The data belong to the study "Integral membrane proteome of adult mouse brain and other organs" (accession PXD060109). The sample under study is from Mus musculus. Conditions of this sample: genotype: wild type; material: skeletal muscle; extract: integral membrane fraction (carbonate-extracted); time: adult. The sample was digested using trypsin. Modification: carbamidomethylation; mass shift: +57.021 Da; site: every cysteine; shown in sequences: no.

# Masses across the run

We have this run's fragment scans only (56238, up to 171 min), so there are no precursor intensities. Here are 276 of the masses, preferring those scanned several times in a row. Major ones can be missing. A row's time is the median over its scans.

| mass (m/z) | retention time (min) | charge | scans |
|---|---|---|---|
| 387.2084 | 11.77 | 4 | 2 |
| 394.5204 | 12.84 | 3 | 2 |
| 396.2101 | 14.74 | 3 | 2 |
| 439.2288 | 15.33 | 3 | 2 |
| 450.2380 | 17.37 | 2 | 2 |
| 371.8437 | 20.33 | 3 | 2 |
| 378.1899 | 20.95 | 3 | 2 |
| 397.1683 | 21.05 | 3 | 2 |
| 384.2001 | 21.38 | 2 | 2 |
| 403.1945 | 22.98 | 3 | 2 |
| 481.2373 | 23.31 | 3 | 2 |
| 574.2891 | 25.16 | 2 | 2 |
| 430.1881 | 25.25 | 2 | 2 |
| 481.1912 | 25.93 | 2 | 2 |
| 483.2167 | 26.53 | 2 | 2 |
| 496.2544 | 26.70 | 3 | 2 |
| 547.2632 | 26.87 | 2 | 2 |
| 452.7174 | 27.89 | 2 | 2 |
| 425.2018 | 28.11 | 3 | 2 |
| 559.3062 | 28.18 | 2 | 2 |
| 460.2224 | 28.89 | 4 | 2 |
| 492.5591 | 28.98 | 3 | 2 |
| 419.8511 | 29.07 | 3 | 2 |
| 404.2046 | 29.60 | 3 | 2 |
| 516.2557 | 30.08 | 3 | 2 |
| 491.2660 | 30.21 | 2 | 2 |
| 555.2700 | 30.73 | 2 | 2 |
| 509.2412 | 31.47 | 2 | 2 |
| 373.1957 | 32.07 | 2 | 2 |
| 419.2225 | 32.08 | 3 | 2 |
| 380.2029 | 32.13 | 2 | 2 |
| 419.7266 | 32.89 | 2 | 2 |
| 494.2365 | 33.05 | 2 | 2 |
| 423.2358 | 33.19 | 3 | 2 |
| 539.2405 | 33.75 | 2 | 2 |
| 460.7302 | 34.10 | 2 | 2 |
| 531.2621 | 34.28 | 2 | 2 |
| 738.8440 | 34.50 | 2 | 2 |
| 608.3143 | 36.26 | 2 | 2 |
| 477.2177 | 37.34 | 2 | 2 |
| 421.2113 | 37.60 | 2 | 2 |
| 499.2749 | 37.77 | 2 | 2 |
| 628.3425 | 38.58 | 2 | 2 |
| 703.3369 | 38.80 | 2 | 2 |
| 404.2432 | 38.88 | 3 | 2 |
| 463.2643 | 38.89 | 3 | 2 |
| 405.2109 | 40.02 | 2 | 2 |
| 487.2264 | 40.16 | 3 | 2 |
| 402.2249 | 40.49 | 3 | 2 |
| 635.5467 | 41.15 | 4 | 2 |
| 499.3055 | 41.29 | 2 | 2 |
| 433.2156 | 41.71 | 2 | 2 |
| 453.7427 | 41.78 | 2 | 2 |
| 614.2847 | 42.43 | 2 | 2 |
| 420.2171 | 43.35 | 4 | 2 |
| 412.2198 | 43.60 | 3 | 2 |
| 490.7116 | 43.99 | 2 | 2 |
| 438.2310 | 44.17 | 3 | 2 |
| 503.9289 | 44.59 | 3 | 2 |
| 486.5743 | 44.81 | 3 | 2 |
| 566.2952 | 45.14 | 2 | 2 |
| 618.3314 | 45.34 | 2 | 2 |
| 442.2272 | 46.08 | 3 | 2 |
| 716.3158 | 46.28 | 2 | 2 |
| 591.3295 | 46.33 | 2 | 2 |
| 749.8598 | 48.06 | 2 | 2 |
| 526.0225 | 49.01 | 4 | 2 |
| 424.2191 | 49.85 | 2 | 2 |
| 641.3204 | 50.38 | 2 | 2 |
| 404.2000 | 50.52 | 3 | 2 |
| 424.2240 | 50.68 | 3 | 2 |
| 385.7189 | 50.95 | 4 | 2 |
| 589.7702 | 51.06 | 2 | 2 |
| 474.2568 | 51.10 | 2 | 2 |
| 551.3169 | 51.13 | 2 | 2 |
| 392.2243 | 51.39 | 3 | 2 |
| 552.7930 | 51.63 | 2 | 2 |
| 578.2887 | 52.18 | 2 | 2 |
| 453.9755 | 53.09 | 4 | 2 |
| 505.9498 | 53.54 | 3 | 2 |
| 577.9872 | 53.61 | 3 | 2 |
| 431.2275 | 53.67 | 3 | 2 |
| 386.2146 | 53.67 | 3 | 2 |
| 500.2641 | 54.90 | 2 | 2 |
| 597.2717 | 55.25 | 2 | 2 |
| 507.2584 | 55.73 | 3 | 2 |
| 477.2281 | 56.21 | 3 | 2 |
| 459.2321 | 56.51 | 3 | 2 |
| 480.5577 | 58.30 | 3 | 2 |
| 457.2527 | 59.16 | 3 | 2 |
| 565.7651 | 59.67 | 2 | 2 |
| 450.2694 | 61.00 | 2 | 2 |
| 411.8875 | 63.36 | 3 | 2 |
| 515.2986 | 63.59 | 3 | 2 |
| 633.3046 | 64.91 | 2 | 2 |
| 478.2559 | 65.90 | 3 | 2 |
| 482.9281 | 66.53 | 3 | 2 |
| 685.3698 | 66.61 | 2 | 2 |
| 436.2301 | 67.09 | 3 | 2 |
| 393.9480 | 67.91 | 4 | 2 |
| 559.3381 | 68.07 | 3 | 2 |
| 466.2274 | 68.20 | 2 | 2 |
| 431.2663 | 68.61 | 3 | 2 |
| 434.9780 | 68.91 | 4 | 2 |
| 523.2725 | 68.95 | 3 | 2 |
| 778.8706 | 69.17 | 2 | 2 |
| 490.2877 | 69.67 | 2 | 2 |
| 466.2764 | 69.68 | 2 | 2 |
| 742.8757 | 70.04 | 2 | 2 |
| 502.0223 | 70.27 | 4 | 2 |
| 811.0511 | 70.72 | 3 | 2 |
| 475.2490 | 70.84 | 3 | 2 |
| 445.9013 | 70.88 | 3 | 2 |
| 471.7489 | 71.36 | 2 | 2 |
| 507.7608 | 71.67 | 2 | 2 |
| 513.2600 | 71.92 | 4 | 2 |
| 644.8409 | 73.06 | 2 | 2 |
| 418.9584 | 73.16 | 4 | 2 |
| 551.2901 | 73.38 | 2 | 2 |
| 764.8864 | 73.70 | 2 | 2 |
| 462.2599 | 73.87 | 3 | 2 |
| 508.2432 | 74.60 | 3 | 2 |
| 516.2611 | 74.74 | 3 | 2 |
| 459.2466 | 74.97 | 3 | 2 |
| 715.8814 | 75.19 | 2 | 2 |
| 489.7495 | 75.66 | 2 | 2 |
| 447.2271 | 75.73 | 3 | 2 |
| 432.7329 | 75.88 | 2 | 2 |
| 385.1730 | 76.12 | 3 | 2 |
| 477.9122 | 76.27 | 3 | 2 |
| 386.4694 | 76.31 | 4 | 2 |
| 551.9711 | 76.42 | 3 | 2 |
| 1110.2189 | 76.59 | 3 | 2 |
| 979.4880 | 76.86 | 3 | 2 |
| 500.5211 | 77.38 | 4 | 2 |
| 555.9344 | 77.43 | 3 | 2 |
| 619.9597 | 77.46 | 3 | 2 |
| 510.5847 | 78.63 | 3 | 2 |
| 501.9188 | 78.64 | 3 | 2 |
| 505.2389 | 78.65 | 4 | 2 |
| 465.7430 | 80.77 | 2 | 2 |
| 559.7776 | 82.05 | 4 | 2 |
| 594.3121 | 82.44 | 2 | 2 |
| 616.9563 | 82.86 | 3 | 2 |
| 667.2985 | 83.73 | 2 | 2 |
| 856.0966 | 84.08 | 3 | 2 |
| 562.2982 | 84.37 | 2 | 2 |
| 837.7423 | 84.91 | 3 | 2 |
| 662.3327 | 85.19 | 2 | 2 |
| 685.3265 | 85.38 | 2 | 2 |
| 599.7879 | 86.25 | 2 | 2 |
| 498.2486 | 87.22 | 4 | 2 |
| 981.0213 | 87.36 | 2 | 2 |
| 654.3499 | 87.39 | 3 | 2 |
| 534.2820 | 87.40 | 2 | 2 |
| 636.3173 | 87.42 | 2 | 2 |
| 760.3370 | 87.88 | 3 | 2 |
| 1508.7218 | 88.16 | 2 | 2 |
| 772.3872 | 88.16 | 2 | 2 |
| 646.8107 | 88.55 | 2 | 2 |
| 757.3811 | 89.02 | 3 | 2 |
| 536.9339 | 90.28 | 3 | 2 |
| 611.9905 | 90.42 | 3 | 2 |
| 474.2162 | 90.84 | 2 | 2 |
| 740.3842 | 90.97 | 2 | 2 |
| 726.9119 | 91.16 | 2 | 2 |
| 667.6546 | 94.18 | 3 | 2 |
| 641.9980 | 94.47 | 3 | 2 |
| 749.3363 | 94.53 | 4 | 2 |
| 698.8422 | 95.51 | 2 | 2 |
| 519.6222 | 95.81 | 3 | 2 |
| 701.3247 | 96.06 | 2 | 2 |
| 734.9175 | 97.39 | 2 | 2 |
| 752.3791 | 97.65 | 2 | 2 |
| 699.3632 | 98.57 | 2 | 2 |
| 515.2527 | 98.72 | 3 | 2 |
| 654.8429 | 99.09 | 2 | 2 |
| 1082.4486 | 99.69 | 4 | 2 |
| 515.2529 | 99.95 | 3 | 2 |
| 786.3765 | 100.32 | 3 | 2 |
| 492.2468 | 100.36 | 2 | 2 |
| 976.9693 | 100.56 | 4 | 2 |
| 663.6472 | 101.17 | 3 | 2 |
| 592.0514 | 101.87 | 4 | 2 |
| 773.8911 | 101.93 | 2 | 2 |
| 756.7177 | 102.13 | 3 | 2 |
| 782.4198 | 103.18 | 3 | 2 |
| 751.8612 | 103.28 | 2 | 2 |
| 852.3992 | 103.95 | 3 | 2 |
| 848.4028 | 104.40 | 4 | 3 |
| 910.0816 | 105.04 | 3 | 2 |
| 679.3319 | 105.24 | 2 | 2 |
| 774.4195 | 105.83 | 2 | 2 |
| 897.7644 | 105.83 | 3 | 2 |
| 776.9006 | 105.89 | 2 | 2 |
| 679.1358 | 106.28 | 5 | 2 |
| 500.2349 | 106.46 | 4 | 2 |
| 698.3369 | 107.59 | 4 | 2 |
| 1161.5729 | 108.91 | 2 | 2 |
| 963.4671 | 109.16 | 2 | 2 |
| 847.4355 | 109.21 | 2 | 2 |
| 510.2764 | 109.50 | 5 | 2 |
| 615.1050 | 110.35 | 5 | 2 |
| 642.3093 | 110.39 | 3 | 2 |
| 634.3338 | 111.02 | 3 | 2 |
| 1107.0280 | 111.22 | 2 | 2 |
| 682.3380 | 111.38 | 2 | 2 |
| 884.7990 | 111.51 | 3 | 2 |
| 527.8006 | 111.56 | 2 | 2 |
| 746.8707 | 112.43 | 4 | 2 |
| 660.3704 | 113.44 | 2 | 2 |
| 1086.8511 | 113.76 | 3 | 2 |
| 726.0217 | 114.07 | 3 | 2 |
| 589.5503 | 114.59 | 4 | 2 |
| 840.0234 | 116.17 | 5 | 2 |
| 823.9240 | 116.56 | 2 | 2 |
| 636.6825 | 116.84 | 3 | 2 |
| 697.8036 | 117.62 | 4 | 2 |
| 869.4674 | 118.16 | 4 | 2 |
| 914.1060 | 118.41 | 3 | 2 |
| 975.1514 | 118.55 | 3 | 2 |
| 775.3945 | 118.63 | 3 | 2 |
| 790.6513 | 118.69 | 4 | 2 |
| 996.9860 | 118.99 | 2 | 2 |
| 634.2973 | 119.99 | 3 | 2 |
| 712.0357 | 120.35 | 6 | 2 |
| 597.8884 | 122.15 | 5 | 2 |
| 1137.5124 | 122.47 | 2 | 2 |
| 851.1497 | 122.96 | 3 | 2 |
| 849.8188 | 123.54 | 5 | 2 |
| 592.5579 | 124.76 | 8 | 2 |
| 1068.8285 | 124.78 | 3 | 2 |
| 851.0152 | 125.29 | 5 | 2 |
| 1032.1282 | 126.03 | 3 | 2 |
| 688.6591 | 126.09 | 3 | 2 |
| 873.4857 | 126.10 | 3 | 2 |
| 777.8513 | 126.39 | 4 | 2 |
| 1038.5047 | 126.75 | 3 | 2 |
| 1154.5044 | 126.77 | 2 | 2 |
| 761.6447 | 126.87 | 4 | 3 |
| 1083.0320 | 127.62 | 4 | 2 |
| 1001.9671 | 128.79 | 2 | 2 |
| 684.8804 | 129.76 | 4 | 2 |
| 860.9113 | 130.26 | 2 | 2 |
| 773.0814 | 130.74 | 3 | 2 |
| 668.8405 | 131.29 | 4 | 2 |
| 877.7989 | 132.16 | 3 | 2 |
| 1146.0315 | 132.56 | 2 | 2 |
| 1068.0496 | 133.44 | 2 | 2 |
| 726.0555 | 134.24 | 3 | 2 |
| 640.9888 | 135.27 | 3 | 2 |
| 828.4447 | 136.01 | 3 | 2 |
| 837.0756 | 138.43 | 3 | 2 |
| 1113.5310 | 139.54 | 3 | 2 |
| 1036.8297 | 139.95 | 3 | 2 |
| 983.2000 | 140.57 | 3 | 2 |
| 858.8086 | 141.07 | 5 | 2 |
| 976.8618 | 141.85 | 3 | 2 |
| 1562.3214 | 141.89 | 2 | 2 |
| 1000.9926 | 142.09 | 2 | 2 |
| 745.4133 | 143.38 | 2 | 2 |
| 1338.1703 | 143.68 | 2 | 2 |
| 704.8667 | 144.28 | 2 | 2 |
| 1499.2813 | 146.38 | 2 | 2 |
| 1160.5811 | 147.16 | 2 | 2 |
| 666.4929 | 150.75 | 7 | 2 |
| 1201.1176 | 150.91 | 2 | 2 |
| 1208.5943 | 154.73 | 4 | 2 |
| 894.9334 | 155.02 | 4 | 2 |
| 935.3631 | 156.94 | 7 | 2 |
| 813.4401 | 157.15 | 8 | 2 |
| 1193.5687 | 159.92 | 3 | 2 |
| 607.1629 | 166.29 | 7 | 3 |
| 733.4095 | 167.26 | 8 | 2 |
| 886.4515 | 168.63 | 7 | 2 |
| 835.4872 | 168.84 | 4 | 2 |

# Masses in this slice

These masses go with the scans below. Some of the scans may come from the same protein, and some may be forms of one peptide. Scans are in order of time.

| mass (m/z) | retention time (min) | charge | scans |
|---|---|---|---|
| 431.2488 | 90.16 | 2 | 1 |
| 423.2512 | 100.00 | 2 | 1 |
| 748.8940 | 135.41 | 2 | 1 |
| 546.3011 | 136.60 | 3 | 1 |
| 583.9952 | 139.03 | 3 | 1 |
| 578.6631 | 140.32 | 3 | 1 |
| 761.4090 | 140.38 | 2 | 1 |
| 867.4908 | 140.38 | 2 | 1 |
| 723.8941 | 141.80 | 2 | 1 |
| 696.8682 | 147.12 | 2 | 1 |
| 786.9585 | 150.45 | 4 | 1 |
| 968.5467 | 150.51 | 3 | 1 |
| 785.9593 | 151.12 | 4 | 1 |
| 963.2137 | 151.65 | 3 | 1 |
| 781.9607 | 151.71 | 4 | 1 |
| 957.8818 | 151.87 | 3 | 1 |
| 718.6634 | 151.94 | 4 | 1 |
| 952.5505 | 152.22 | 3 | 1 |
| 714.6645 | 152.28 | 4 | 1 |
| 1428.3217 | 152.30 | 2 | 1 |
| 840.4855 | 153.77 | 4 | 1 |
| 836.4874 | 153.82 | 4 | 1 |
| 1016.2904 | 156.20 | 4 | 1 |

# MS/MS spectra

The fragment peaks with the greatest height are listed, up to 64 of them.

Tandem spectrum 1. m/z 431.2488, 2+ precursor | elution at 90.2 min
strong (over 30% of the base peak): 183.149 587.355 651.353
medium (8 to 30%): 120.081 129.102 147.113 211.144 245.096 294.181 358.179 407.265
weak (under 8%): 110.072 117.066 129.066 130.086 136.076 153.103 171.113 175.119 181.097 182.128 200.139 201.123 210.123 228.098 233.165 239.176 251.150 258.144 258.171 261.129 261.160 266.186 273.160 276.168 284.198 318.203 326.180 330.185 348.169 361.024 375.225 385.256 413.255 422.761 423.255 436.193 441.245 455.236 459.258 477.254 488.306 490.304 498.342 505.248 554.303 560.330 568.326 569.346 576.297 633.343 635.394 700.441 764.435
First choice: PLPM[Oxidation]IFK
Conf.: strong
Protein: Sarcoplasmic/endoplasmic reticulum calcium ATPase 1 (Atp2a1, Q8R429)
Matched peaks: {"120.08": "imm(F)", "129.10": "y1-H2O+", "130.09": "y1-NH3+", "147.11": "y1+", "183.15": "a2+", "211.14": "b2+", "233.17": "internal IF-CO", "245.10": "internal PM[Oxidation]", "261.16": "internal IF", "276.17": "y2-H2O+", "294.18": "y2+", "326.18": "y5++", "358.18": "internal LPM[Oxidation]", "407.27": "y3+", "455.24": "b4+", "490.30": "y4-CH4SO+", "505.25": "internal PM[Oxidation]IF", "554.30": "y4+", "587.36": "y5-CH4SO+", "651.35": "y5+", "700.44": "y6-CH4SO+", "764.44": "y6+"}

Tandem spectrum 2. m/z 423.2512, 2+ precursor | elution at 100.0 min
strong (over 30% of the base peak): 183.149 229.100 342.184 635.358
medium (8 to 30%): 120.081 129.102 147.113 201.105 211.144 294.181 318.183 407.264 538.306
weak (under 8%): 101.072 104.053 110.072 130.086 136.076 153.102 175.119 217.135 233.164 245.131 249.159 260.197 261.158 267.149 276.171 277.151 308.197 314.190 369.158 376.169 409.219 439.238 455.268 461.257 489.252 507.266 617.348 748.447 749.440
Compared with scan 1, the neutral mass is about 16.00 Da lighter. Recurring here: that scan's b2+, y1+, y2+ and y3+. Shifted by that mass, divided by the ion's charge: scan 1's b4+ to 439.24, y4+ to 538.31, y5+ to 635.36, y5++ to 318.18, y6+ to 748.45.
First choice: PLPMIFK
Conf.: very strong
Protein: Sarcoplasmic/endoplasmic reticulum calcium ATPase 1 (Atp2a1, Q8R429)
Matched peaks: {"104.05": "imm(M)", "120.08": "imm(F)", "129.10": "y1-H2O+", "130.09": "y1-NH3+", "147.11": "y1+", "183.15": "a2+", "201.11": "internal PM-CO", "211.14": "b2+", "217.14": "internal MI-CO", "229.10": "internal PM", "233.16": "internal IF-CO", "245.13": "internal MI", "261.16": "internal IF", "276.17": "y2-H2O+", "277.15": "y2-NH3+", "294.18": "y2+", "308.20": "b3+", "318.18": "y5++", "342.18": "internal LPM", "407.26": "y3+", "439.24": "b4+", "455.27": "internal LPMI", "489.25": "internal PMIF", "538.31": "y4+", "635.36": "y5+", "748.45": "y6+"}

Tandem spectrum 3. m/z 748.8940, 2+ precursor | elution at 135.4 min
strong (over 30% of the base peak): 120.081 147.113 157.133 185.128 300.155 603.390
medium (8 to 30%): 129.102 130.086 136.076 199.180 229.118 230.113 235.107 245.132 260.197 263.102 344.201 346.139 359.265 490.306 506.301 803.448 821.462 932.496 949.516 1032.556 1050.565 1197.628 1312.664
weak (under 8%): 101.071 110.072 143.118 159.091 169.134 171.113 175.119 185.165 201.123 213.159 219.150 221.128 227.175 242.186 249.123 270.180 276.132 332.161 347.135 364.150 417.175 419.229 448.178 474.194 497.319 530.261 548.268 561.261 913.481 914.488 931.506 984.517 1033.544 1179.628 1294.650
First choice: ALDFTQW[Dioxidation]LMVLK
Conf.: strong
Protein: Sarcoplasmic/endoplasmic reticulum calcium ATPase 1 (Atp2a1, Q8R429)
Matched peaks: {"101.07": "imm(Q)", "120.08": "imm(F)", "129.10": "y1-H2O+", "130.09": "y1-NH3+", "147.11": "y1+", "157.13": "a2+", "159.09": "imm(W)", "185.13": "b2+", "185.17": "internal VL-CO", "201.12": "internal LD-CO", "213.16": "internal VL", "221.13": "internal FT-CO", "229.12": "internal LD", "230.11": "internal TQ", "235.11": "internal DF-CO", "242.19": "y2-H2O+", "245.13": "internal LM", "249.12": "internal FT", "260.20": "y2+", "263.10": "internal DF", "300.16": "b3+", "332.16": "internal W[Dioxidation]L", "344.20": "internal LMV", "346.14": "internal DFT-H2O", "347.14": "internal QW[Dioxidation]", "359.27": "y3+", "364.15": "internal DFT", "490.31": "y4+", "530.26": "b5-H2O+", "548.27": "b5+", "603.39": "y5+", "821.46": "y6+", "932.50": "y7-NH3+", "949.52": "y7+", "1032.56": "y8-H2O+", "1033.54": "y8-NH3+", "1050.57": "y8+", "1179.63": "y9-H2O+", "1197.63": "y9+", "1294.65": "y10-H2O+", "1312.66": "y10+"}

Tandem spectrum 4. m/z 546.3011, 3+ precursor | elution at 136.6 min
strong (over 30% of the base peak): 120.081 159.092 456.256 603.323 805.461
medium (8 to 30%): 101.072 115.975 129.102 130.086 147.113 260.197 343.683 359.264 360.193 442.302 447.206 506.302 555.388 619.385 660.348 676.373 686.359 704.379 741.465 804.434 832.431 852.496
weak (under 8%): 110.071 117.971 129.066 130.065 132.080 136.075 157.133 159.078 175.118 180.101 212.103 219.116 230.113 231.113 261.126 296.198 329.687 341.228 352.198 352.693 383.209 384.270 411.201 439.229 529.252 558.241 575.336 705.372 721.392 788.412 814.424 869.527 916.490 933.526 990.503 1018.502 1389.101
Relative to scan 3, this peptide measures about 140.11 Da heavier. Shared peaks include scan 3's y1+, y2+ and y3+.
First choice: RALDFTQWLM[Oxidation]VLK
Conf.: very strong
Protein: Sarcoplasmic/endoplasmic reticulum calcium ATPase 1 (Atp2a1, Q8R429)
Matched peaks: {"101.07": "imm(Q)", "120.08": "imm(F)", "129.10": "y1-H2O+", "130.09": "y1-NH3+", "147.11": "y1+", "159.09": "imm(W)", "212.10": "internal TQ-H2O", "230.11": "internal TQ", "260.20": "y2+", "261.13": "internal LM[Oxidation]", "341.23": "b3+", "343.68": "b6-H2O++", "352.69": "b6++", "359.26": "y3+", "360.19": "internal LM[Oxidation]V", "439.23": "b4-NH3+", "442.30": "y4-CH4SO+", "447.21": "internal WLM[Oxidation]", "456.26": "b4+", "506.30": "y4+", "555.39": "y5-CH4SO+", "603.32": "b5+", "619.39": "y5+", "676.37": "a6+", "686.36": "b6-H2O+", "704.38": "b6+", "705.37": "y11++", "741.47": "y6-CH4SO+", "804.43": "a7+", "805.46": "y6+", "814.42": "b7-H2O+", "832.43": "b7+", "869.53": "y7-CH4SO+", "916.49": "y7-NH3+", "933.53": "y7+", "1018.50": "b8+"}

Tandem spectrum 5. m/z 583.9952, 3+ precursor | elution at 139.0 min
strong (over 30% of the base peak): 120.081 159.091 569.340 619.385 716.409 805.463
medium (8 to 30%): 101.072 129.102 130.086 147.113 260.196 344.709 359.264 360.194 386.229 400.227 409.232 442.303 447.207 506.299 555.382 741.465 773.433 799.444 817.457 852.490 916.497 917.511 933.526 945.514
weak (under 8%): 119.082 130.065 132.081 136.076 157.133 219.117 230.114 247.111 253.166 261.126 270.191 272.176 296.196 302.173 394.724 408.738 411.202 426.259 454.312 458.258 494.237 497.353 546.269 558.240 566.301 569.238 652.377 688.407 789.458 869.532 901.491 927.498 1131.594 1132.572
Compared with scan 4, the neutral mass is about 113.08 Da heavier. Recurring here: scan 4's y1+, y2+, y3+, y4+, y5+, y6+ and y7+. Shifted by that mass, divided by the ion's charge: that scan's b3+ to 454.31 (b4+ here), b4+ to 569.34 (b5+ here), b5+ to 716.41 (b6+ here), b6+ to 817.46 (b7+ here), b6++ to 409.23 (b7++ here).
First choice: LRALDFTQWLM[Oxidation]VLK
Conf.: very strong
Protein: Sarcoplasmic/endoplasmic reticulum calcium ATPase 1 (Atp2a1, Q8R429)
Matched peaks: {"101.07": "imm(Q)", "120.08": "imm(F)", "129.10": "y1-H2O+", "130.09": "y1-NH3+", "147.11": "y1+", "159.09": "imm(W)", "219.12": "internal M[Oxidation]V-CO", "230.11": "internal TQ", "247.11": "internal M[Oxidation]V", "253.17": "b2-NH3+", "260.20": "y2+", "261.13": "internal LM[Oxidation]", "270.19": "b2+", "359.26": "y3+", "360.19": "internal LM[Oxidation]V", "394.72": "y6-NH3++", "400.23": "b7-H2O++", "409.23": "b7++", "442.30": "y4-CH4SO+", "447.21": "internal WLM[Oxidation]", "454.31": "b4+", "506.30": "y4+", "555.38": "y5-CH4SO+", "566.30": "b9++", "569.34": "b5+", "619.39": "y5+", "716.41": "b6+", "741.47": "y6-CH4SO+", "789.46": "a7+", "799.44": "b7-H2O+", "805.46": "y6+", "817.46": "b7+", "916.50": "y7-NH3+", "927.50": "b8-H2O+", "933.53": "y7+", "945.51": "b8+", "1131.59": "b9+"}

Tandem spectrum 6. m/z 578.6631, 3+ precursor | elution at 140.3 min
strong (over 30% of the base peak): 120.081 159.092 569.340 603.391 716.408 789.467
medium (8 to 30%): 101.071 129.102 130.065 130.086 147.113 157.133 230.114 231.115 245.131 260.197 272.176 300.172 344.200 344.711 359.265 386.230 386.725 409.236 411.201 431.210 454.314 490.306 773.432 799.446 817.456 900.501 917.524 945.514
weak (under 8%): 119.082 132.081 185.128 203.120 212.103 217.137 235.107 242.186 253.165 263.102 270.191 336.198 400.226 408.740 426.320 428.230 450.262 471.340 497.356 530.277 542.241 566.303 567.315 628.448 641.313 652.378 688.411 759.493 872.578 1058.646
Relative to scan 5, this peptide measures about 16.00 Da lighter. Shared peaks include scan 5's b6+, b7+, b7++, b8+, b9++, y1+, y2+ and y3+. Shifted by that mass: that scan's y4+ to 490.31, y5+ to 603.39, y6+ to 789.47, y7+ to 917.52.
First choice: LRALDFTQWLMVLK
Conf.: very strong
Protein: Sarcoplasmic/endoplasmic reticulum calcium ATPase 1 (Atp2a1, Q8R429)
Matched peaks: {"101.07": "imm(Q)", "120.08": "imm(F)", "129.10": "y1-H2O+", "130.09": "y1-NH3+", "147.11": "y1+", "157.13": "internal AL-CO", "159.09": "imm(W)", "185.13": "internal AL", "203.12": "internal MV-CO", "212.10": "internal TQ-H2O", "217.14": "internal LM-CO", "230.11": "internal TQ", "231.12": "internal MV", "235.11": "internal DF-CO", "242.19": "y2-H2O+", "245.13": "internal LM", "253.17": "b2-NH3+", "260.20": "y2+", "263.10": "internal DF", "270.19": "b2+", "272.18": "internal WL-CO", "300.17": "internal WL", "344.20": "internal LMV", "359.27": "y3+", "386.73": "y6-NH3++", "400.23": "b7-H2O++", "409.24": "b7++", "426.32": "a4+", "428.23": "internal QWL", "431.21": "internal WLM", "454.31": "b4+", "490.31": "y4+", "530.28": "internal WLMV", "566.30": "b9++", "569.34": "b5+", "603.39": "y5+", "688.41": "a6+", "716.41": "b6+", "789.47": "y6+", "799.45": "b7-H2O+", "817.46": "b7+", "900.50": "y7-NH3+", "917.52": "y7+", "945.51": "b8+"}

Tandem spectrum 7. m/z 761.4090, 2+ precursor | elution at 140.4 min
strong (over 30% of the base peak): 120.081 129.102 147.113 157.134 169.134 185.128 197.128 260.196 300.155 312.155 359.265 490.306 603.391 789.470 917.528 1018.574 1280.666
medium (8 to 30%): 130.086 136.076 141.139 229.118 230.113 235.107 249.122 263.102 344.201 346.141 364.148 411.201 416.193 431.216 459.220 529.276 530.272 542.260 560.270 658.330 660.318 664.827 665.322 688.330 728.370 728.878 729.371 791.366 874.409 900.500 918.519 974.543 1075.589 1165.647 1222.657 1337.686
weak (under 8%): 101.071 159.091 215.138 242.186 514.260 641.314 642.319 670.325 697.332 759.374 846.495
First choice: unassigned

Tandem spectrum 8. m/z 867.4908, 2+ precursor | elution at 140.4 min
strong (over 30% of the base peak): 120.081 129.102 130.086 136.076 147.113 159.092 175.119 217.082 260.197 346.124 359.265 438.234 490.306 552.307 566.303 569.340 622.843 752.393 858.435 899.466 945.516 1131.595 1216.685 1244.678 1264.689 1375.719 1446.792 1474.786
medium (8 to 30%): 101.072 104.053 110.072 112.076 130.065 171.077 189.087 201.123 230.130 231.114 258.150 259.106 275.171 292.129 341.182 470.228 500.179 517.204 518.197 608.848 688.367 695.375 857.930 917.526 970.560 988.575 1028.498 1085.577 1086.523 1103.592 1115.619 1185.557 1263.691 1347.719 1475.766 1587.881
Same neutral mass as scan 6, at another charge and at about the same time. The peaks in common include scan 6's b5+, b8+, b9++, y1+, y2+, y3+, y4+ and y7+.
First choice: LRALDFTQWLMVLK
Conf.: very strong
Protein: Sarcoplasmic/endoplasmic reticulum calcium ATPase 1 (Atp2a1, Q8R429)
Matched peaks: {"101.07": "imm(Q)", "104.05": "imm(M)", "120.08": "imm(F)", "129.10": "y1-H2O+", "130.09": "y1-NH3+", "147.11": "y1+", "159.09": "imm(W)", "231.11": "internal MV", "260.20": "y2+", "359.27": "y3+", "490.31": "y4+", "566.30": "b9++", "569.34": "b5+", "622.84": "b10++", "688.37": "b11++", "917.53": "y7+", "945.52": "b8+", "1103.59": "a9+", "1131.60": "b9+", "1216.69": "a10+", "1244.68": "b10+", "1347.72": "a11+", "1375.72": "b11+", "1446.79": "y12-H2O+", "1474.79": "b12+", "1587.88": "b13+"}

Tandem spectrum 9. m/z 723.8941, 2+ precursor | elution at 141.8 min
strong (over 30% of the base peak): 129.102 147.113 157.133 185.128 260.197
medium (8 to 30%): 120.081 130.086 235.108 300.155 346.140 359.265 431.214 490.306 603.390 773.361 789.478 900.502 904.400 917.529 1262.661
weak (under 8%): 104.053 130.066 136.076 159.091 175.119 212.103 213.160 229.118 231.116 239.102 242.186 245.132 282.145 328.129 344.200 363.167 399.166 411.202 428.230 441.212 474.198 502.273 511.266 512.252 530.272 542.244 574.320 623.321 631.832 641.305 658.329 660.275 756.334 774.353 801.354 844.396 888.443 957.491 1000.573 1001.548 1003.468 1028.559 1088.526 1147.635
Relative to scan 3, this peptide measures about 50.00 Da lighter. Shared peaks include that scan's b2+, b3+, y1+, y2+, y3+, y4+ and y5+. Shifted by that mass: scan 3's y8+ to 1000.57, y9+ to 1147.64, y10+ to 1262.66.
First choice: ALDFT[Dehydrated]QWLMVLK
Conf.: weak
Other possibilities: ALD[Dehydrated]FTQWLMVLK - very weak
Protein: Sarcoplasmic/endoplasmic reticulum calcium ATPase 1 (Atp2a1, Q8R429), if the peptide is right
Matched peaks for the first candidate: {"104.05": "imm(M)", "120.08": "imm(F)", "129.10": "y1-H2O+", "130.09": "y1-NH3+", "147.11": "y1+", "157.13": "a2+", "159.09": "imm(W)", "185.13": "b2+", "212.10": "internal T[Dehydrated]Q", "213.16": "internal VL", "229.12": "internal LD", "231.12": "internal MV", "242.19": "y2-H2O+", "245.13": "internal LM", "260.20": "y2+", "282.15": "b3-H2O+", "300.16": "b3+", "328.13": "internal DFT[Dehydrated]-H2O", "344.20": "internal LMV", "346.14": "internal DFT[Dehydrated]", "359.27": "y3+", "428.23": "internal QWL", "431.21": "internal WLM", "474.20": "internal DFT[Dehydrated]Q", "490.31": "y4+", "511.27": "internal T[Dehydrated]QWL", "512.25": "b5-H2O+", "574.32": "y9++", "603.39": "y5+", "623.32": "y10-NH3++", "631.83": "y10++", "844.40": "b7+", "900.50": "y7-NH3+", "917.53": "y7+", "957.49": "b8+", "1000.57": "y8+", "1088.53": "b9+", "1147.64": "y9+", "1262.66": "y10+"}

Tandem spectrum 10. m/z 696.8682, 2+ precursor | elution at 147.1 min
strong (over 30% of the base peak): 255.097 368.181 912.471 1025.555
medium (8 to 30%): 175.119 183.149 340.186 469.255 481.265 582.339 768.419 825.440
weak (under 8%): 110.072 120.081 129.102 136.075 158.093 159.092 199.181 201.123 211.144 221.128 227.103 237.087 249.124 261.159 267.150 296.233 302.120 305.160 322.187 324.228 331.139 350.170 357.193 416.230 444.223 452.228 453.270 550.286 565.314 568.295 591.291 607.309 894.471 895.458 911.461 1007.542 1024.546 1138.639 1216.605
First choice: [Formyl]-EPLISGWLFFR
Conf.: strong
Protein: Sarcoplasmic/endoplasmic reticulum calcium ATPase 1 (Atp2a1, Q8R429) (or a close relative)
Matched peaks: {"120.08": "imm(F)", "158.09": "y1-NH3+", "159.09": "imm(W)", "175.12": "y1+", "183.15": "internal PL-CO", "201.12": "internal IS", "211.14": "internal PL", "227.10": "a2+", "237.09": "b2-H2O+", "255.10": "b2+", "261.16": "internal LF", "305.16": "y2-NH3+", "322.19": "y2+", "324.23": "internal PLI", "331.14": "internal SGW", "340.19": "a3+", "350.17": "b3-H2O+", "357.19": "internal GWL", "368.18": "b3+", "444.22": "internal ISGW", "452.23": "y3-NH3+", "453.27": "a4+", "469.26": "y3+", "481.27": "b4+", "550.29": "b5-H2O+", "565.31": "y4-NH3+", "568.30": "b5+", "582.34": "y4+", "607.31": "b6-H2O+", "768.42": "y5+", "825.44": "y6+", "912.47": "y7+", "1007.54": "y8-H2O+", "1025.56": "y8+", "1138.64": "y9+"}

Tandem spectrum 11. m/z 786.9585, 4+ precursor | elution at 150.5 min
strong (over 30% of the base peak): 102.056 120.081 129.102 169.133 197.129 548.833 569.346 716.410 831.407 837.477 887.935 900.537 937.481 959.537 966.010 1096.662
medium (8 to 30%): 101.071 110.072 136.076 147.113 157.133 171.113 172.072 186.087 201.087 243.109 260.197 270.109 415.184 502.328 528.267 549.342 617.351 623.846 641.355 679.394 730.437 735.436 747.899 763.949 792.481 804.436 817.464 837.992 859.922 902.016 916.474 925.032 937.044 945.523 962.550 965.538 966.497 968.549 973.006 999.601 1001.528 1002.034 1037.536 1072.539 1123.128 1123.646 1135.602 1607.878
Compared with scan 5, this peptide measures about 1394.84 Da heavier. Recurring here: scan 5's b5+, b6+, b7+, b8+, y1+ and y2+.
First choice: LRALDFTQW[Trp->Kynurenin]LM[Oxidation]VLKISLPVIGLDELLK
Conf.: strong
Protein: Sarcoplasmic/endoplasmic reticulum calcium ATPase 1 (Atp2a1, Q8R429)
Matched peaks: {"101.07": "imm(Q)", "102.06": "imm(E)", "120.08": "imm(F)", "129.10": "y1-H2O+", "147.11": "y1+", "169.13": "internal PV-CO", "171.11": "internal IG", "197.13": "internal PV", "260.20": "y2+", "415.18": "internal GLDE", "502.33": "y4+", "548.83": "y10++", "569.35": "b5+", "617.35": "y5+", "716.41": "b6+", "730.44": "y6+", "747.90": "b12++", "804.44": "b13++", "817.46": "b7+", "900.54": "y8+", "925.03": "b15++", "945.52": "b8+", "959.54": "b16-H2O++", "962.55": "b25+++", "968.55": "b16++", "999.60": "y9+", "1096.66": "y10+", "1123.13": "b19++", "1135.60": "b9+", "1607.88": "b13+"}

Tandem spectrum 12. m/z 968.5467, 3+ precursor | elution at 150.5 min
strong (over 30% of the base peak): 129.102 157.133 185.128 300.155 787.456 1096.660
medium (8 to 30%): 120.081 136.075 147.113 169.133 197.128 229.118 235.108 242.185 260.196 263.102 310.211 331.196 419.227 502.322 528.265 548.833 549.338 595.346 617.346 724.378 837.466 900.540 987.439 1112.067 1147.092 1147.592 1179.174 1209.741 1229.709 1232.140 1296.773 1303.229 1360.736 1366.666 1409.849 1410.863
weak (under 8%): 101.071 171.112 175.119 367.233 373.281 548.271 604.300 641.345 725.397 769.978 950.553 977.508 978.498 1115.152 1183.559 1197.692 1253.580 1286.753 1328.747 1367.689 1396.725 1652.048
Relative to scan 3, the neutral mass is about 1406.84 Da heavier. Recurring here: scan 3's b2+, b3+, b5+, y1+ and y2+.
First choice: ALDFTQW[Dioxidation]LM[Oxidation]VLKISLPVIGLDELLK
Conf.: strong
Protein: Sarcoplasmic/endoplasmic reticulum calcium ATPase 1 (Atp2a1, Q8R429)
Matched peaks: {"101.07": "imm(Q)", "120.08": "imm(F)", "129.10": "y1-H2O+", "147.11": "y1+", "157.13": "a2+", "169.13": "internal PV-CO", "171.11": "internal IG", "185.13": "b2+", "197.13": "internal PV", "229.12": "internal LD", "235.11": "internal DF-CO", "242.19": "y2-H2O+", "260.20": "y2+", "263.10": "internal DF", "300.16": "b3+", "310.21": "internal LPV", "367.23": "internal PVIG", "373.28": "y3+", "502.32": "y4+", "548.27": "b5+", "548.83": "y10++", "549.34": "y10++ iso1", "595.35": "internal PVIGLD", "617.35": "y5+", "787.46": "y7+", "900.54": "y8+", "1096.66": "y10+", "1209.74": "y11+", "1253.58": "b10+", "1296.77": "y12+", "1366.67": "b11+", "1409.85": "y13+", "1410.86": "y13+ iso1"}

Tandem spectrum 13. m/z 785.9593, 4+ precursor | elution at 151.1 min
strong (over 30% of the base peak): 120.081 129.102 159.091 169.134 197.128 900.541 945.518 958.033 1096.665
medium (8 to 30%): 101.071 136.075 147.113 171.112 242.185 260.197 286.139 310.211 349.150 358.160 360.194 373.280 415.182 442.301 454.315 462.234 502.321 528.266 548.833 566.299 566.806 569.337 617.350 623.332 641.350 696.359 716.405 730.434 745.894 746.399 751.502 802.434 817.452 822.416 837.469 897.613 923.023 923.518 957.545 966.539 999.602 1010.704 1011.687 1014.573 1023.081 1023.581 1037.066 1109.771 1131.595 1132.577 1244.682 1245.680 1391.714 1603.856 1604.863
Against scan 11, this peptide measures about 4.00 Da lighter. Shared peaks include that scan's y2+, y4+, y5+, y6+, y8+, y9+, y10+ and y10++. Moved by the same mass, divided by the ion's charge: scan 11's b9+ to 1131.60, b12++ to 745.89, b13+ to 1603.86, b13++ to 802.43, b15++ to 923.02.
First choice: LRALDFTQWLM[Oxidation]VLKISLPVIGLDELLK
Conf.: very strong
Protein: Sarcoplasmic/endoplasmic reticulum calcium ATPase 1 (Atp2a1, Q8R429)
Matched peaks: {"101.07": "imm(Q)", "120.08": "imm(F)", "129.10": "y1-H2O+", "147.11": "y1+", "159.09": "imm(W)", "169.13": "internal PV-CO", "171.11": "internal IG", "197.13": "internal PV", "242.19": "y2-H2O+", "260.20": "y2+", "286.14": "internal GLD", "310.21": "internal LPV", "358.16": "internal LDE", "360.19": "internal LM[Oxidation]V", "373.28": "y3+", "415.18": "internal GLDE", "442.30": "internal LKIS", "454.32": "b4+", "502.32": "y4+", "548.83": "y10++", "566.30": "b9++", "566.81": "b9++ iso1", "569.34": "b5+", "617.35": "y5+", "696.36": "b11++", "716.41": "b6+", "730.43": "y6+", "745.89": "b12++", "746.40": "b12++ iso1", "802.43": "b13++", "817.45": "b7+", "900.54": "y8+", "923.02": "b15++", "923.52": "b24+++", "945.52": "b8+", "957.55": "b16-H2O++", "958.03": "b16-NH3++", "966.54": "b16++", "999.60": "y9+", "1014.57": "b17-NH3++", "1023.08": "b17++", "1023.58": "b17++ iso1", "1096.67": "y10+", "1131.60": "b9+", "1244.68": "b10+", "1245.68": "b10+ iso1", "1391.71": "b11+", "1603.86": "b13+", "1604.86": "b13+ iso1"}

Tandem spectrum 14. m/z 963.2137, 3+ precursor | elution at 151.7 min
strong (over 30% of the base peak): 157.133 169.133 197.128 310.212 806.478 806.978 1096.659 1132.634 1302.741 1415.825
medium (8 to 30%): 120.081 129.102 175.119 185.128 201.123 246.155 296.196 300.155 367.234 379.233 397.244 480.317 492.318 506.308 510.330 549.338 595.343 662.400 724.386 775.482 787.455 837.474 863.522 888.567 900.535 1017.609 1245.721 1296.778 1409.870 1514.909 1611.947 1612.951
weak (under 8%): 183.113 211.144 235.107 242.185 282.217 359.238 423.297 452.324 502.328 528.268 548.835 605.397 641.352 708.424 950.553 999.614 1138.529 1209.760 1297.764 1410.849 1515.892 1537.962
First choice: ALDFTQW[Dioxidation]LMVLKISLPVIGLDELLK
Conf.: weak
Other possibilities: ALDFTQWLM[Dioxidation]VLKISLPVIGLDELLK - very weak
Protein: Sarcoplasmic/endoplasmic reticulum calcium ATPase 1 (Atp2a1, Q8R429)
Matched peaks for the first candidate: {"120.08": "imm(F)", "129.10": "y1-H2O+", "157.13": "a2+", "185.13": "b2+", "242.19": "y2-H2O+", "300.16": "b3+", "310.21": "internal LPV", "367.23": "internal PVIG", "397.24": "internal SLPV", "423.30": "internal LPVI", "480.32": "internal PVIGL", "502.33": "y4+", "548.84": "y10++", "595.34": "internal PVIGLD", "787.46": "y7+", "900.54": "y8+", "999.61": "y9+", "1096.66": "y10+", "1138.53": "b9+", "1209.76": "y11+", "1296.78": "y12+", "1409.87": "y13+", "1537.96": "y14+"}

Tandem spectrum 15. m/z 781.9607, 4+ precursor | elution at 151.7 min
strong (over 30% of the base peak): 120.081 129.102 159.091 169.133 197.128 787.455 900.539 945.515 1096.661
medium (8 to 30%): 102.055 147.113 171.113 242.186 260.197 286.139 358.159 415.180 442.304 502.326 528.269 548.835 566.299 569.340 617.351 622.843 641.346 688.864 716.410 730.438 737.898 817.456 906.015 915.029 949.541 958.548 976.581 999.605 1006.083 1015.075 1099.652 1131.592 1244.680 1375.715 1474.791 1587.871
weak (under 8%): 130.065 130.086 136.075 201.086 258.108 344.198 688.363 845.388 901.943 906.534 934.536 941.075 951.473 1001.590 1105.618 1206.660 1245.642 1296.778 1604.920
Relative to scan 13, the neutral mass is about 15.99 Da lighter. Shared peaks include scan 13's y2+, y4+, y5+, y6+, y8+, y9+, y10+ and y10++. Moved by the same mass, divided by the ion's charge: that scan's b11+ to 1375.72, b11++ to 688.36, b12++ to 737.90, b13+ to 1587.87, b15++ to 915.03.
First choice: LRALDFTQWLMVLKISLPVIGLDELLK
Conf.: very strong
Protein: Sarcoplasmic/endoplasmic reticulum calcium ATPase 1 (Atp2a1, Q8R429)
Matched peaks: {"102.06": "imm(E)", "120.08": "imm(F)", "129.10": "y1-H2O+", "130.09": "y1-NH3+", "147.11": "y1+", "159.09": "imm(W)", "169.13": "internal PV-CO", "171.11": "internal IG", "197.13": "internal PV", "242.19": "y2-H2O+", "260.20": "y2+", "286.14": "internal GLD", "344.20": "internal LMV", "358.16": "internal LDE", "415.18": "internal GLDE", "442.30": "internal LKIS", "502.33": "y4+", "548.84": "y10++", "566.30": "b9++", "569.34": "b5+", "617.35": "y5+", "622.84": "b10++", "688.36": "b11++", "688.86": "b11++ iso1", "716.41": "b6+", "730.44": "y6+", "737.90": "b12++", "787.46": "y7+", "817.46": "b7+", "900.54": "y8+", "906.02": "b15-H2O++", "915.03": "b15++", "941.08": "y17++", "945.52": "b8+", "949.54": "b16-H2O++", "958.55": "b16++", "999.61": "y9+", "1006.08": "b17-H2O++", "1096.66": "y10+", "1131.59": "b9+", "1244.68": "b10+", "1296.78": "y12+", "1375.72": "b11+", "1474.79": "b12+", "1587.87": "b13+"}

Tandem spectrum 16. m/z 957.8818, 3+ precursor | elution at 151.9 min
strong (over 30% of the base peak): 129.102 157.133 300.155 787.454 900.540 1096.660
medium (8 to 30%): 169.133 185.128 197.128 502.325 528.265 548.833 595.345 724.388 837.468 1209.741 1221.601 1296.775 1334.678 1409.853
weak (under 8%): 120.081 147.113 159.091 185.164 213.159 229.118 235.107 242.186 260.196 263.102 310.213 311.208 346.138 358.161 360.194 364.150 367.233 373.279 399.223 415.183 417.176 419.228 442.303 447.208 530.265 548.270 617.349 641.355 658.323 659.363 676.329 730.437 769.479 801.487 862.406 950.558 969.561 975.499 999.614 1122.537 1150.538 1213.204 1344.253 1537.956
Against scan 12, the neutral mass is about 31.99 Da lighter. Recurring here: that scan's y5+, y7+, y8+, y10+, y10++, y11+, y12+ and y13+. Moved by the same mass: that scan's b10+ to 1221.60, b11+ to 1334.68.
First choice: ALDFTQWLM[Oxidation]VLKISLPVIGLDELLK
Conf.: very strong
Protein: Sarcoplasmic/endoplasmic reticulum calcium ATPase 1 (Atp2a1, Q8R429)
Matched peaks: {"120.08": "imm(F)", "129.10": "y1-H2O+", "147.11": "y1+", "157.13": "a2+", "159.09": "imm(W)", "169.13": "internal PV-CO", "185.13": "b2+", "185.16": "internal VL-CO", "197.13": "internal PV", "213.16": "internal VL", "229.12": "internal LD", "235.11": "internal DF-CO", "242.19": "y2-H2O+", "260.20": "y2+", "263.10": "internal DF", "300.16": "b3+", "310.21": "internal LPV", "346.14": "internal DFT-H2O", "358.16": "internal LDE", "360.19": "internal LM[Oxidation]V", "364.15": "internal DFT", "367.23": "internal PVIG", "373.28": "y3+", "399.22": "internal IGLD", "415.18": "internal GLDE", "442.30": "internal LKIS", "447.21": "internal WLM[Oxidation]", "502.33": "y4+", "530.27": "b5-H2O+", "548.27": "b5+", "548.83": "y10++", "595.35": "internal PVIGLD", "617.35": "y5+", "658.32": "b6-H2O+", "676.33": "b6+", "730.44": "y6+", "769.48": "y14++", "787.45": "y7+", "862.41": "b7+", "900.54": "y8+", "975.50": "b8+", "999.61": "y9+", "1096.66": "y10+", "1122.54": "b9+", "1209.74": "y11+", "1213.20": "y21++", "1221.60": "b10+", "1296.78": "y12+", "1334.68": "b11+", "1344.25": "y23++", "1409.85": "y13+", "1537.96": "y14+"}

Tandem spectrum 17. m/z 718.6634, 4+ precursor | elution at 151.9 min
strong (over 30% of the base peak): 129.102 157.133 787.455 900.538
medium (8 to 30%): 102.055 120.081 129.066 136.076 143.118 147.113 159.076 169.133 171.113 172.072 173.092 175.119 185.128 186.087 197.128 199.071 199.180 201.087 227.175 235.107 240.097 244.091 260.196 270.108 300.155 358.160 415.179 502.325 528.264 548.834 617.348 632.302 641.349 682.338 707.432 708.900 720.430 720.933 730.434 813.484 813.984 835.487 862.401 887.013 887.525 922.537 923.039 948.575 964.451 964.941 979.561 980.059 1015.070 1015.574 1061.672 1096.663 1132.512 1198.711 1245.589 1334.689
Same neutral mass as scan 16, in a different charge state and at about the same time. Recurring here: that scan's y2+, y4+, y5+, y6+, y7+, y8+, y10+ and y10++.
First choice: ALDFTQWLM[Oxidation]VLKISLPVIGLDELLK
Conf.: very strong
Protein: Sarcoplasmic/endoplasmic reticulum calcium ATPase 1 (Atp2a1, Q8R429)
Matched peaks: {"102.06": "imm(E)", "120.08": "imm(F)", "129.10": "y1-H2O+", "147.11": "y1+", "157.13": "a2+", "185.13": "b2+", "260.20": "y2+", "300.16": "b3+", "358.16": "internal LDE", "415.18": "internal GLDE", "502.33": "y4+", "548.83": "y10++", "617.35": "y5+", "730.43": "y6+", "787.46": "y7+", "862.40": "b7+", "900.54": "y8+", "1096.66": "y10+", "1334.69": "b11+"}

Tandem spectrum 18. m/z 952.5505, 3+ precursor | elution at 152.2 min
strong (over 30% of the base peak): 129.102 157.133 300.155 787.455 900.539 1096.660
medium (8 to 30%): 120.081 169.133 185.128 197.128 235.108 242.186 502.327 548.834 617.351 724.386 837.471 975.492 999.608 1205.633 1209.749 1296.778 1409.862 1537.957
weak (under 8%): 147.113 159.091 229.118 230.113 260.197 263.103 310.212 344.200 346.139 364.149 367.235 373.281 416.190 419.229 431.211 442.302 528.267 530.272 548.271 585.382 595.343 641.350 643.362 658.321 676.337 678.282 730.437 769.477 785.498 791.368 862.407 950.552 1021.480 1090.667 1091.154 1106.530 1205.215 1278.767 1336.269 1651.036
Against scan 16, this peptide measures about 15.99 Da lighter. Recurring here: scan 16's y9+, y10+, y10++, y11+, y12+, y13+, y14+ and y14++. Shifted by that mass, divided by the ion's charge: scan 16's b9+ to 1106.53, y21++ to 1205.22, y23++ to 1336.27.
First choice: ALDFTQWLMVLKISLPVIGLDELLK
Conf.: very strong
Protein: Sarcoplasmic/endoplasmic reticulum calcium ATPase 1 (Atp2a1, Q8R429)
Matched peaks: {"120.08": "imm(F)", "129.10": "y1-H2O+", "147.11": "y1+", "157.13": "a2+", "159.09": "imm(W)", "169.13": "internal PV-CO", "185.13": "b2+", "197.13": "internal PV", "229.12": "internal LD", "230.11": "internal TQ", "235.11": "internal DF-CO", "242.19": "y2-H2O+", "260.20": "y2+", "263.10": "internal DF", "300.16": "b3+", "310.21": "internal LPV", "344.20": "internal LMV", "346.14": "internal DFT-H2O", "364.15": "internal DFT", "367.24": "internal PVIG", "373.28": "y3+", "416.19": "internal TQW", "431.21": "internal WLM", "442.30": "internal LKIS", "502.33": "y4+", "548.27": "b5+", "548.83": "y10++", "595.34": "internal PVIGLD", "617.35": "y5+", "658.32": "b6-H2O+", "676.34": "b6+", "730.44": "y6+", "769.48": "y14++", "787.46": "y7+", "862.41": "b7+", "900.54": "y8+", "975.49": "b8+", "999.61": "y9+", "1090.67": "y19++", "1096.66": "y10+", "1106.53": "b9+", "1205.22": "y21++", "1209.75": "y11+", "1296.78": "y12+", "1336.27": "y23++", "1409.86": "y13+", "1537.96": "y14+", "1651.04": "y15+"}

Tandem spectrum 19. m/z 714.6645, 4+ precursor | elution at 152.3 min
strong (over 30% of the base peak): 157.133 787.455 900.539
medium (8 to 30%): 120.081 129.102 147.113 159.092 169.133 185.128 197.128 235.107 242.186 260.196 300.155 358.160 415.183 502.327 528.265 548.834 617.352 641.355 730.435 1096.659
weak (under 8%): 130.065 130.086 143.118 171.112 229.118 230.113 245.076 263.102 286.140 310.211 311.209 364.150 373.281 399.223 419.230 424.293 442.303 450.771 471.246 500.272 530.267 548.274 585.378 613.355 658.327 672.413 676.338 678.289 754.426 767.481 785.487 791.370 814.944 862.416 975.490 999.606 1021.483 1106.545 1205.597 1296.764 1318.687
Same neutral mass as scan 18, in a different charge state and at about the same time. Shared peaks include scan 18's y5+, y6+, y7+, y8+, y9+, y10+, y10++ and y12+.
First choice: ALDFTQWLMVLKISLPVIGLDELLK
Conf.: very strong
Protein: Sarcoplasmic/endoplasmic reticulum calcium ATPase 1 (Atp2a1, Q8R429)
Matched peaks: {"120.08": "imm(F)", "129.10": "y1-H2O+", "130.09": "y1-NH3+", "143.12": "internal IG-CO", "147.11": "y1+", "157.13": "a2+", "159.09": "imm(W)", "169.13": "internal PV-CO", "171.11": "internal IG", "185.13": "b2+", "197.13": "internal PV", "229.12": "internal LD", "230.11": "internal TQ", "235.11": "internal DF-CO", "242.19": "y2-H2O+", "245.08": "internal DE", "260.20": "y2+", "263.10": "internal DF", "286.14": "internal GLD", "300.16": "b3+", "310.21": "internal LPV", "358.16": "internal LDE", "364.15": "internal DFT", "373.28": "y3+", "399.22": "internal IGLD", "415.18": "internal GLDE", "442.30": "internal LKIS", "450.77": "y8++", "471.25": "internal LDEL", "502.33": "y4+", "530.27": "b5-H2O+", "548.27": "b5+", "548.83": "y10++", "617.35": "y5+", "658.33": "b6-H2O+", "730.44": "y6+", "787.46": "y7+", "814.94": "b14-H2O++", "862.42": "b7+", "900.54": "y8+", "975.49": "b8+", "999.61": "y9+", "1096.66": "y10+", "1106.55": "b9+", "1205.60": "b10+", "1296.76": "y12+", "1318.69": "b11+"}

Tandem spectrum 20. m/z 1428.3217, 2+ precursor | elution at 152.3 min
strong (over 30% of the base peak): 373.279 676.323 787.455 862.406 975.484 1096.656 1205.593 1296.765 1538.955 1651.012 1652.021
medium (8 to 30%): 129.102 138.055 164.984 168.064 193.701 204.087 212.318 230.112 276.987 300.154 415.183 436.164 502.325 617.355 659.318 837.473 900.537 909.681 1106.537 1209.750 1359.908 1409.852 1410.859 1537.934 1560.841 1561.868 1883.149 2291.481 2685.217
The same neutral mass as scan 19, at another charge and at about the same time. Recurring here: that scan's b10+, y3+, y4+, y5+, y7+, y8+, y10+ and y12+.
First choice: ALDFTQWLMVLKISLPVIGLDELLK
Conf.: very strong
Protein: Sarcoplasmic/endoplasmic reticulum calcium ATPase 1 (Atp2a1, Q8R429)
Matched peaks: {"129.10": "y1-H2O+", "230.11": "internal TQ", "300.15": "b3+", "373.28": "y3+", "415.18": "internal GLDE", "502.33": "y4+", "617.36": "y5+", "676.32": "b6+", "787.46": "y7+", "862.41": "b7+", "900.54": "y8+", "975.48": "b8+", "1096.66": "y10+", "1106.54": "b9+", "1205.59": "b10+", "1209.75": "y11+", "1296.77": "y12+", "1409.85": "y13+", "1410.86": "y13+ iso1", "1537.93": "y14+", "1651.01": "y15+", "1652.02": "y15+ iso1"}

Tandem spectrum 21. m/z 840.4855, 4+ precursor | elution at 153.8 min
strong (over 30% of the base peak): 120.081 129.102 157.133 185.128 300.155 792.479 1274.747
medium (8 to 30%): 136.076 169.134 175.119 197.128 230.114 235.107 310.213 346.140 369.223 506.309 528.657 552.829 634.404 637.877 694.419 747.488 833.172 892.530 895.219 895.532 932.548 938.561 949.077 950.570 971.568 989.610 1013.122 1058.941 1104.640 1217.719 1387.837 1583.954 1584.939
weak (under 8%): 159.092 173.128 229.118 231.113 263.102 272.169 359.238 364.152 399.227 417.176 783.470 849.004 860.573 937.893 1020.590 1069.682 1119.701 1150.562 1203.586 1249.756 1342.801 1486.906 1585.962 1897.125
Against scan 17, this peptide measures about 487.29 Da heavier. Shared peaks include scan 17's b2+ and b3+. Moved by the same mass: scan 17's y1+ to 634.40 (y5+ here), y2+ to 747.49 (y6+ here), y4+ to 989.61 (y8+ here), y5+ to 1104.64 (y9+ here), y6+ to 1217.72 (y10+ here).
First choice: ALDFTQWLM[Oxidation]VLKISLPVIGLDELLKFIAR
Conf.: very strong
Protein: Sarcoplasmic/endoplasmic reticulum calcium ATPase 1 (Atp2a1, Q8R429)
Matched peaks: {"120.08": "imm(F)", "157.13": "a2+", "159.09": "imm(W)", "169.13": "internal PV-CO", "175.12": "y1+", "185.13": "b2+", "197.13": "internal PV", "229.12": "internal LD", "230.11": "internal TQ", "235.11": "internal DF-CO", "263.10": "internal DF", "300.16": "b3+", "310.21": "internal LPV", "346.14": "internal DFT-H2O", "359.24": "y3+", "364.15": "internal DFT", "399.23": "internal IGLD", "506.31": "y4+", "528.66": "y14+++", "552.83": "y9++", "634.40": "y5+", "637.88": "y11++", "694.42": "y12++", "747.49": "y6+", "783.47": "y14-H2O++", "792.48": "y14++", "833.17": "y22+++", "860.57": "y7+", "892.53": "y16++", "895.22": "y23+++", "937.89": "y24+++", "949.08": "y17++", "971.57": "y25+++", "989.61": "y8+", "1013.12": "y18++", "1020.59": "y26+++", "1058.94": "y27+++", "1069.68": "y19++", "1104.64": "y9+", "1203.59": "b10-H2O+", "1217.72": "y10+", "1274.75": "y11+", "1387.84": "y12+", "1486.91": "y13+", "1583.95": "y14+", "1897.13": "y17+"}

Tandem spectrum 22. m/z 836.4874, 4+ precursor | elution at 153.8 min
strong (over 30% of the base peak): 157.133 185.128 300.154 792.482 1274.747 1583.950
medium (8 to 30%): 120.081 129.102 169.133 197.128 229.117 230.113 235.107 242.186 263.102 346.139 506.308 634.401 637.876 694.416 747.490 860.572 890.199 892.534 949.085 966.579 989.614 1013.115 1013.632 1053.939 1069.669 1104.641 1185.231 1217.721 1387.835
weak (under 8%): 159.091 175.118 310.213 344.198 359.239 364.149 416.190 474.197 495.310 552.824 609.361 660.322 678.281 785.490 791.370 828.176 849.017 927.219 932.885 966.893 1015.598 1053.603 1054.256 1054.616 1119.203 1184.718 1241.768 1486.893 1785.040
Against scan 21, the neutral mass is about 15.99 Da lighter. The peaks in common include that scan's y12++, y13+, y14+, y14++, y16++, y17++, y18++ and y19++. Shifted by that mass, divided by the ion's charge: scan 21's y27+++ to 1053.60.
First choice: ALDFTQWLMVLKISLPVIGLDELLKFIAR
Conf.: very strong
Protein: Sarcoplasmic/endoplasmic reticulum calcium ATPase 1 (Atp2a1, Q8R429)
Matched peaks: {"120.08": "imm(F)", "157.13": "a2+", "159.09": "imm(W)", "169.13": "internal PV-CO", "175.12": "y1+", "185.13": "b2+", "197.13": "internal PV", "229.12": "internal LD", "230.11": "internal TQ", "235.11": "internal DF-CO", "242.19": "internal LK", "263.10": "internal DF", "300.15": "b3+", "310.21": "internal LPV", "344.20": "internal LMV", "346.14": "internal DFT-H2O", "359.24": "y3+", "364.15": "internal DFT", "416.19": "internal TQW", "495.31": "y8++", "506.31": "y4+", "552.82": "y9++", "609.36": "y10++", "634.40": "y5+", "637.88": "y11++", "694.42": "y12++", "747.49": "y6+", "792.48": "y14++", "849.02": "y15++", "860.57": "y7+", "892.53": "y16++", "949.09": "y17++", "989.61": "y8+", "1013.12": "y18++", "1053.60": "y27+++", "1053.94": "y27+++ iso1", "1069.67": "y19++", "1104.64": "y9+", "1119.20": "y20++", "1184.72": "y21++", "1217.72": "y10+", "1274.75": "y11+", "1387.84": "y12+", "1486.89": "y13+", "1583.95": "y14+"}

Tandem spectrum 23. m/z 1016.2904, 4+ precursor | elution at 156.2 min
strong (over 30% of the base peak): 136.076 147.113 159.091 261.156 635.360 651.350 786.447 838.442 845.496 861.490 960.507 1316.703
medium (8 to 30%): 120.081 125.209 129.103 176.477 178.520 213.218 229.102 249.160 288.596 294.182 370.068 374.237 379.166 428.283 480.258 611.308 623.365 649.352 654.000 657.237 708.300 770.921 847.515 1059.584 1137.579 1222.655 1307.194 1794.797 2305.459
First choice: MPPWVNIWLLGSICLSM[Oxidation]SLHFLILYVDPLPMIFK at M+2
Conf.: strong
Protein: Sarcoplasmic/endoplasmic reticulum calcium ATPase 1 (Atp2a1, Q8R429)
Matched peaks: {"120.08": "imm(F)", "129.10": "y1-H2O+", "136.08": "imm(Y)", "147.11": "y1+", "159.09": "imm(W)", "229.10": "b2+", "294.18": "y2+", "480.26": "internal PPWV", "611.31": "b5+", "635.36": "y5+", "838.44": "b7+", "845.50": "y7+", "960.51": "y8+", "1059.58": "y9+", "1137.58": "b9+", "1222.66": "y10+"}

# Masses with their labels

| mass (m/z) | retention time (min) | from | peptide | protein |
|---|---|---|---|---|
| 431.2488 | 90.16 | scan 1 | PLPM[Oxidation]IFK | Atp2a1 |
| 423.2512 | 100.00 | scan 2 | PLPMIFK | Atp2a1 |
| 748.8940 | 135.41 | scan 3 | ALDFTQW[Dioxidation]LMVLK | Atp2a1 |
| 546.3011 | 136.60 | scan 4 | RALDFTQWLM[Oxidation]VLK | Atp2a1 |
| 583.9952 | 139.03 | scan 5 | LRALDFTQWLM[Oxidation]VLK | Atp2a1 |
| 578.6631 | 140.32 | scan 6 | LRALDFTQWLMVLK | Atp2a1 |
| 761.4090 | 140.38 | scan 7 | unknown | - |
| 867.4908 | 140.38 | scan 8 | LRALDFTQWLMVLK | Atp2a1 |
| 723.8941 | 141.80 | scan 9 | ALDFT[Dehydrated]QWLMVLK (uncertain) | Atp2a1, if the peptide is right |
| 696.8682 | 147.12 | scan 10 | [Formyl]-EPLISGWLFFR | Atp2a1 (or a close relative) |
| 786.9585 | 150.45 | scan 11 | LRALDFTQW[Trp->Kynurenin]LM[Oxidation]VLKISLPVIGLDELLK | Atp2a1 |
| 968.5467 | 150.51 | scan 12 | ALDFTQW[Dioxidation]LM[Oxidation]VLKISLPVIGLDELLK | Atp2a1 |
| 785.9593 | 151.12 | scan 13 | LRALDFTQWLM[Oxidation]VLKISLPVIGLDELLK | Atp2a1 |
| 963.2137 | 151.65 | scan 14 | ALDFTQW[Dioxidation]LMVLKISLPVIGLDELLK (site uncertain) | Atp2a1 |
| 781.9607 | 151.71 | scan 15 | LRALDFTQWLMVLKISLPVIGLDELLK | Atp2a1 |
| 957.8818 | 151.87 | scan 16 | ALDFTQWLM[Oxidation]VLKISLPVIGLDELLK | Atp2a1 |
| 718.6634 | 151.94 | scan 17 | ALDFTQWLM[Oxidation]VLKISLPVIGLDELLK | Atp2a1 |
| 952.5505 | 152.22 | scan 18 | ALDFTQWLMVLKISLPVIGLDELLK | Atp2a1 |
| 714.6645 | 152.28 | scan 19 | ALDFTQWLMVLKISLPVIGLDELLK | Atp2a1 |
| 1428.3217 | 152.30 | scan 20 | ALDFTQWLMVLKISLPVIGLDELLK | Atp2a1 |
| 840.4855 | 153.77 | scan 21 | ALDFTQWLM[Oxidation]VLKISLPVIGLDELLKFIAR | Atp2a1 |
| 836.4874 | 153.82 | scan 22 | ALDFTQWLMVLKISLPVIGLDELLKFIAR | Atp2a1 |
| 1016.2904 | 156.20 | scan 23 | MPPWVNIWLLGSICLSM[Oxidation]SLHFLILYVDPLPMIFK at M+2 | Atp2a1 |

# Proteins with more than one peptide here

- Scans 1, 2, 3, 4, 5, 6, 8, 10, 11, 12, 13, 14, 15, 16, 17, 18, 19, 20, 21, 22 and 23: 9 peptides of Sarcoplasmic/endoplasmic reticulum calcium ATPase 1 (Atp2a1, Q8R429). These scans cover residues 826-836 and 925-989 of its 994 residues. 1 of the peptides could also come from a close relative. Scan 9 may belong here too.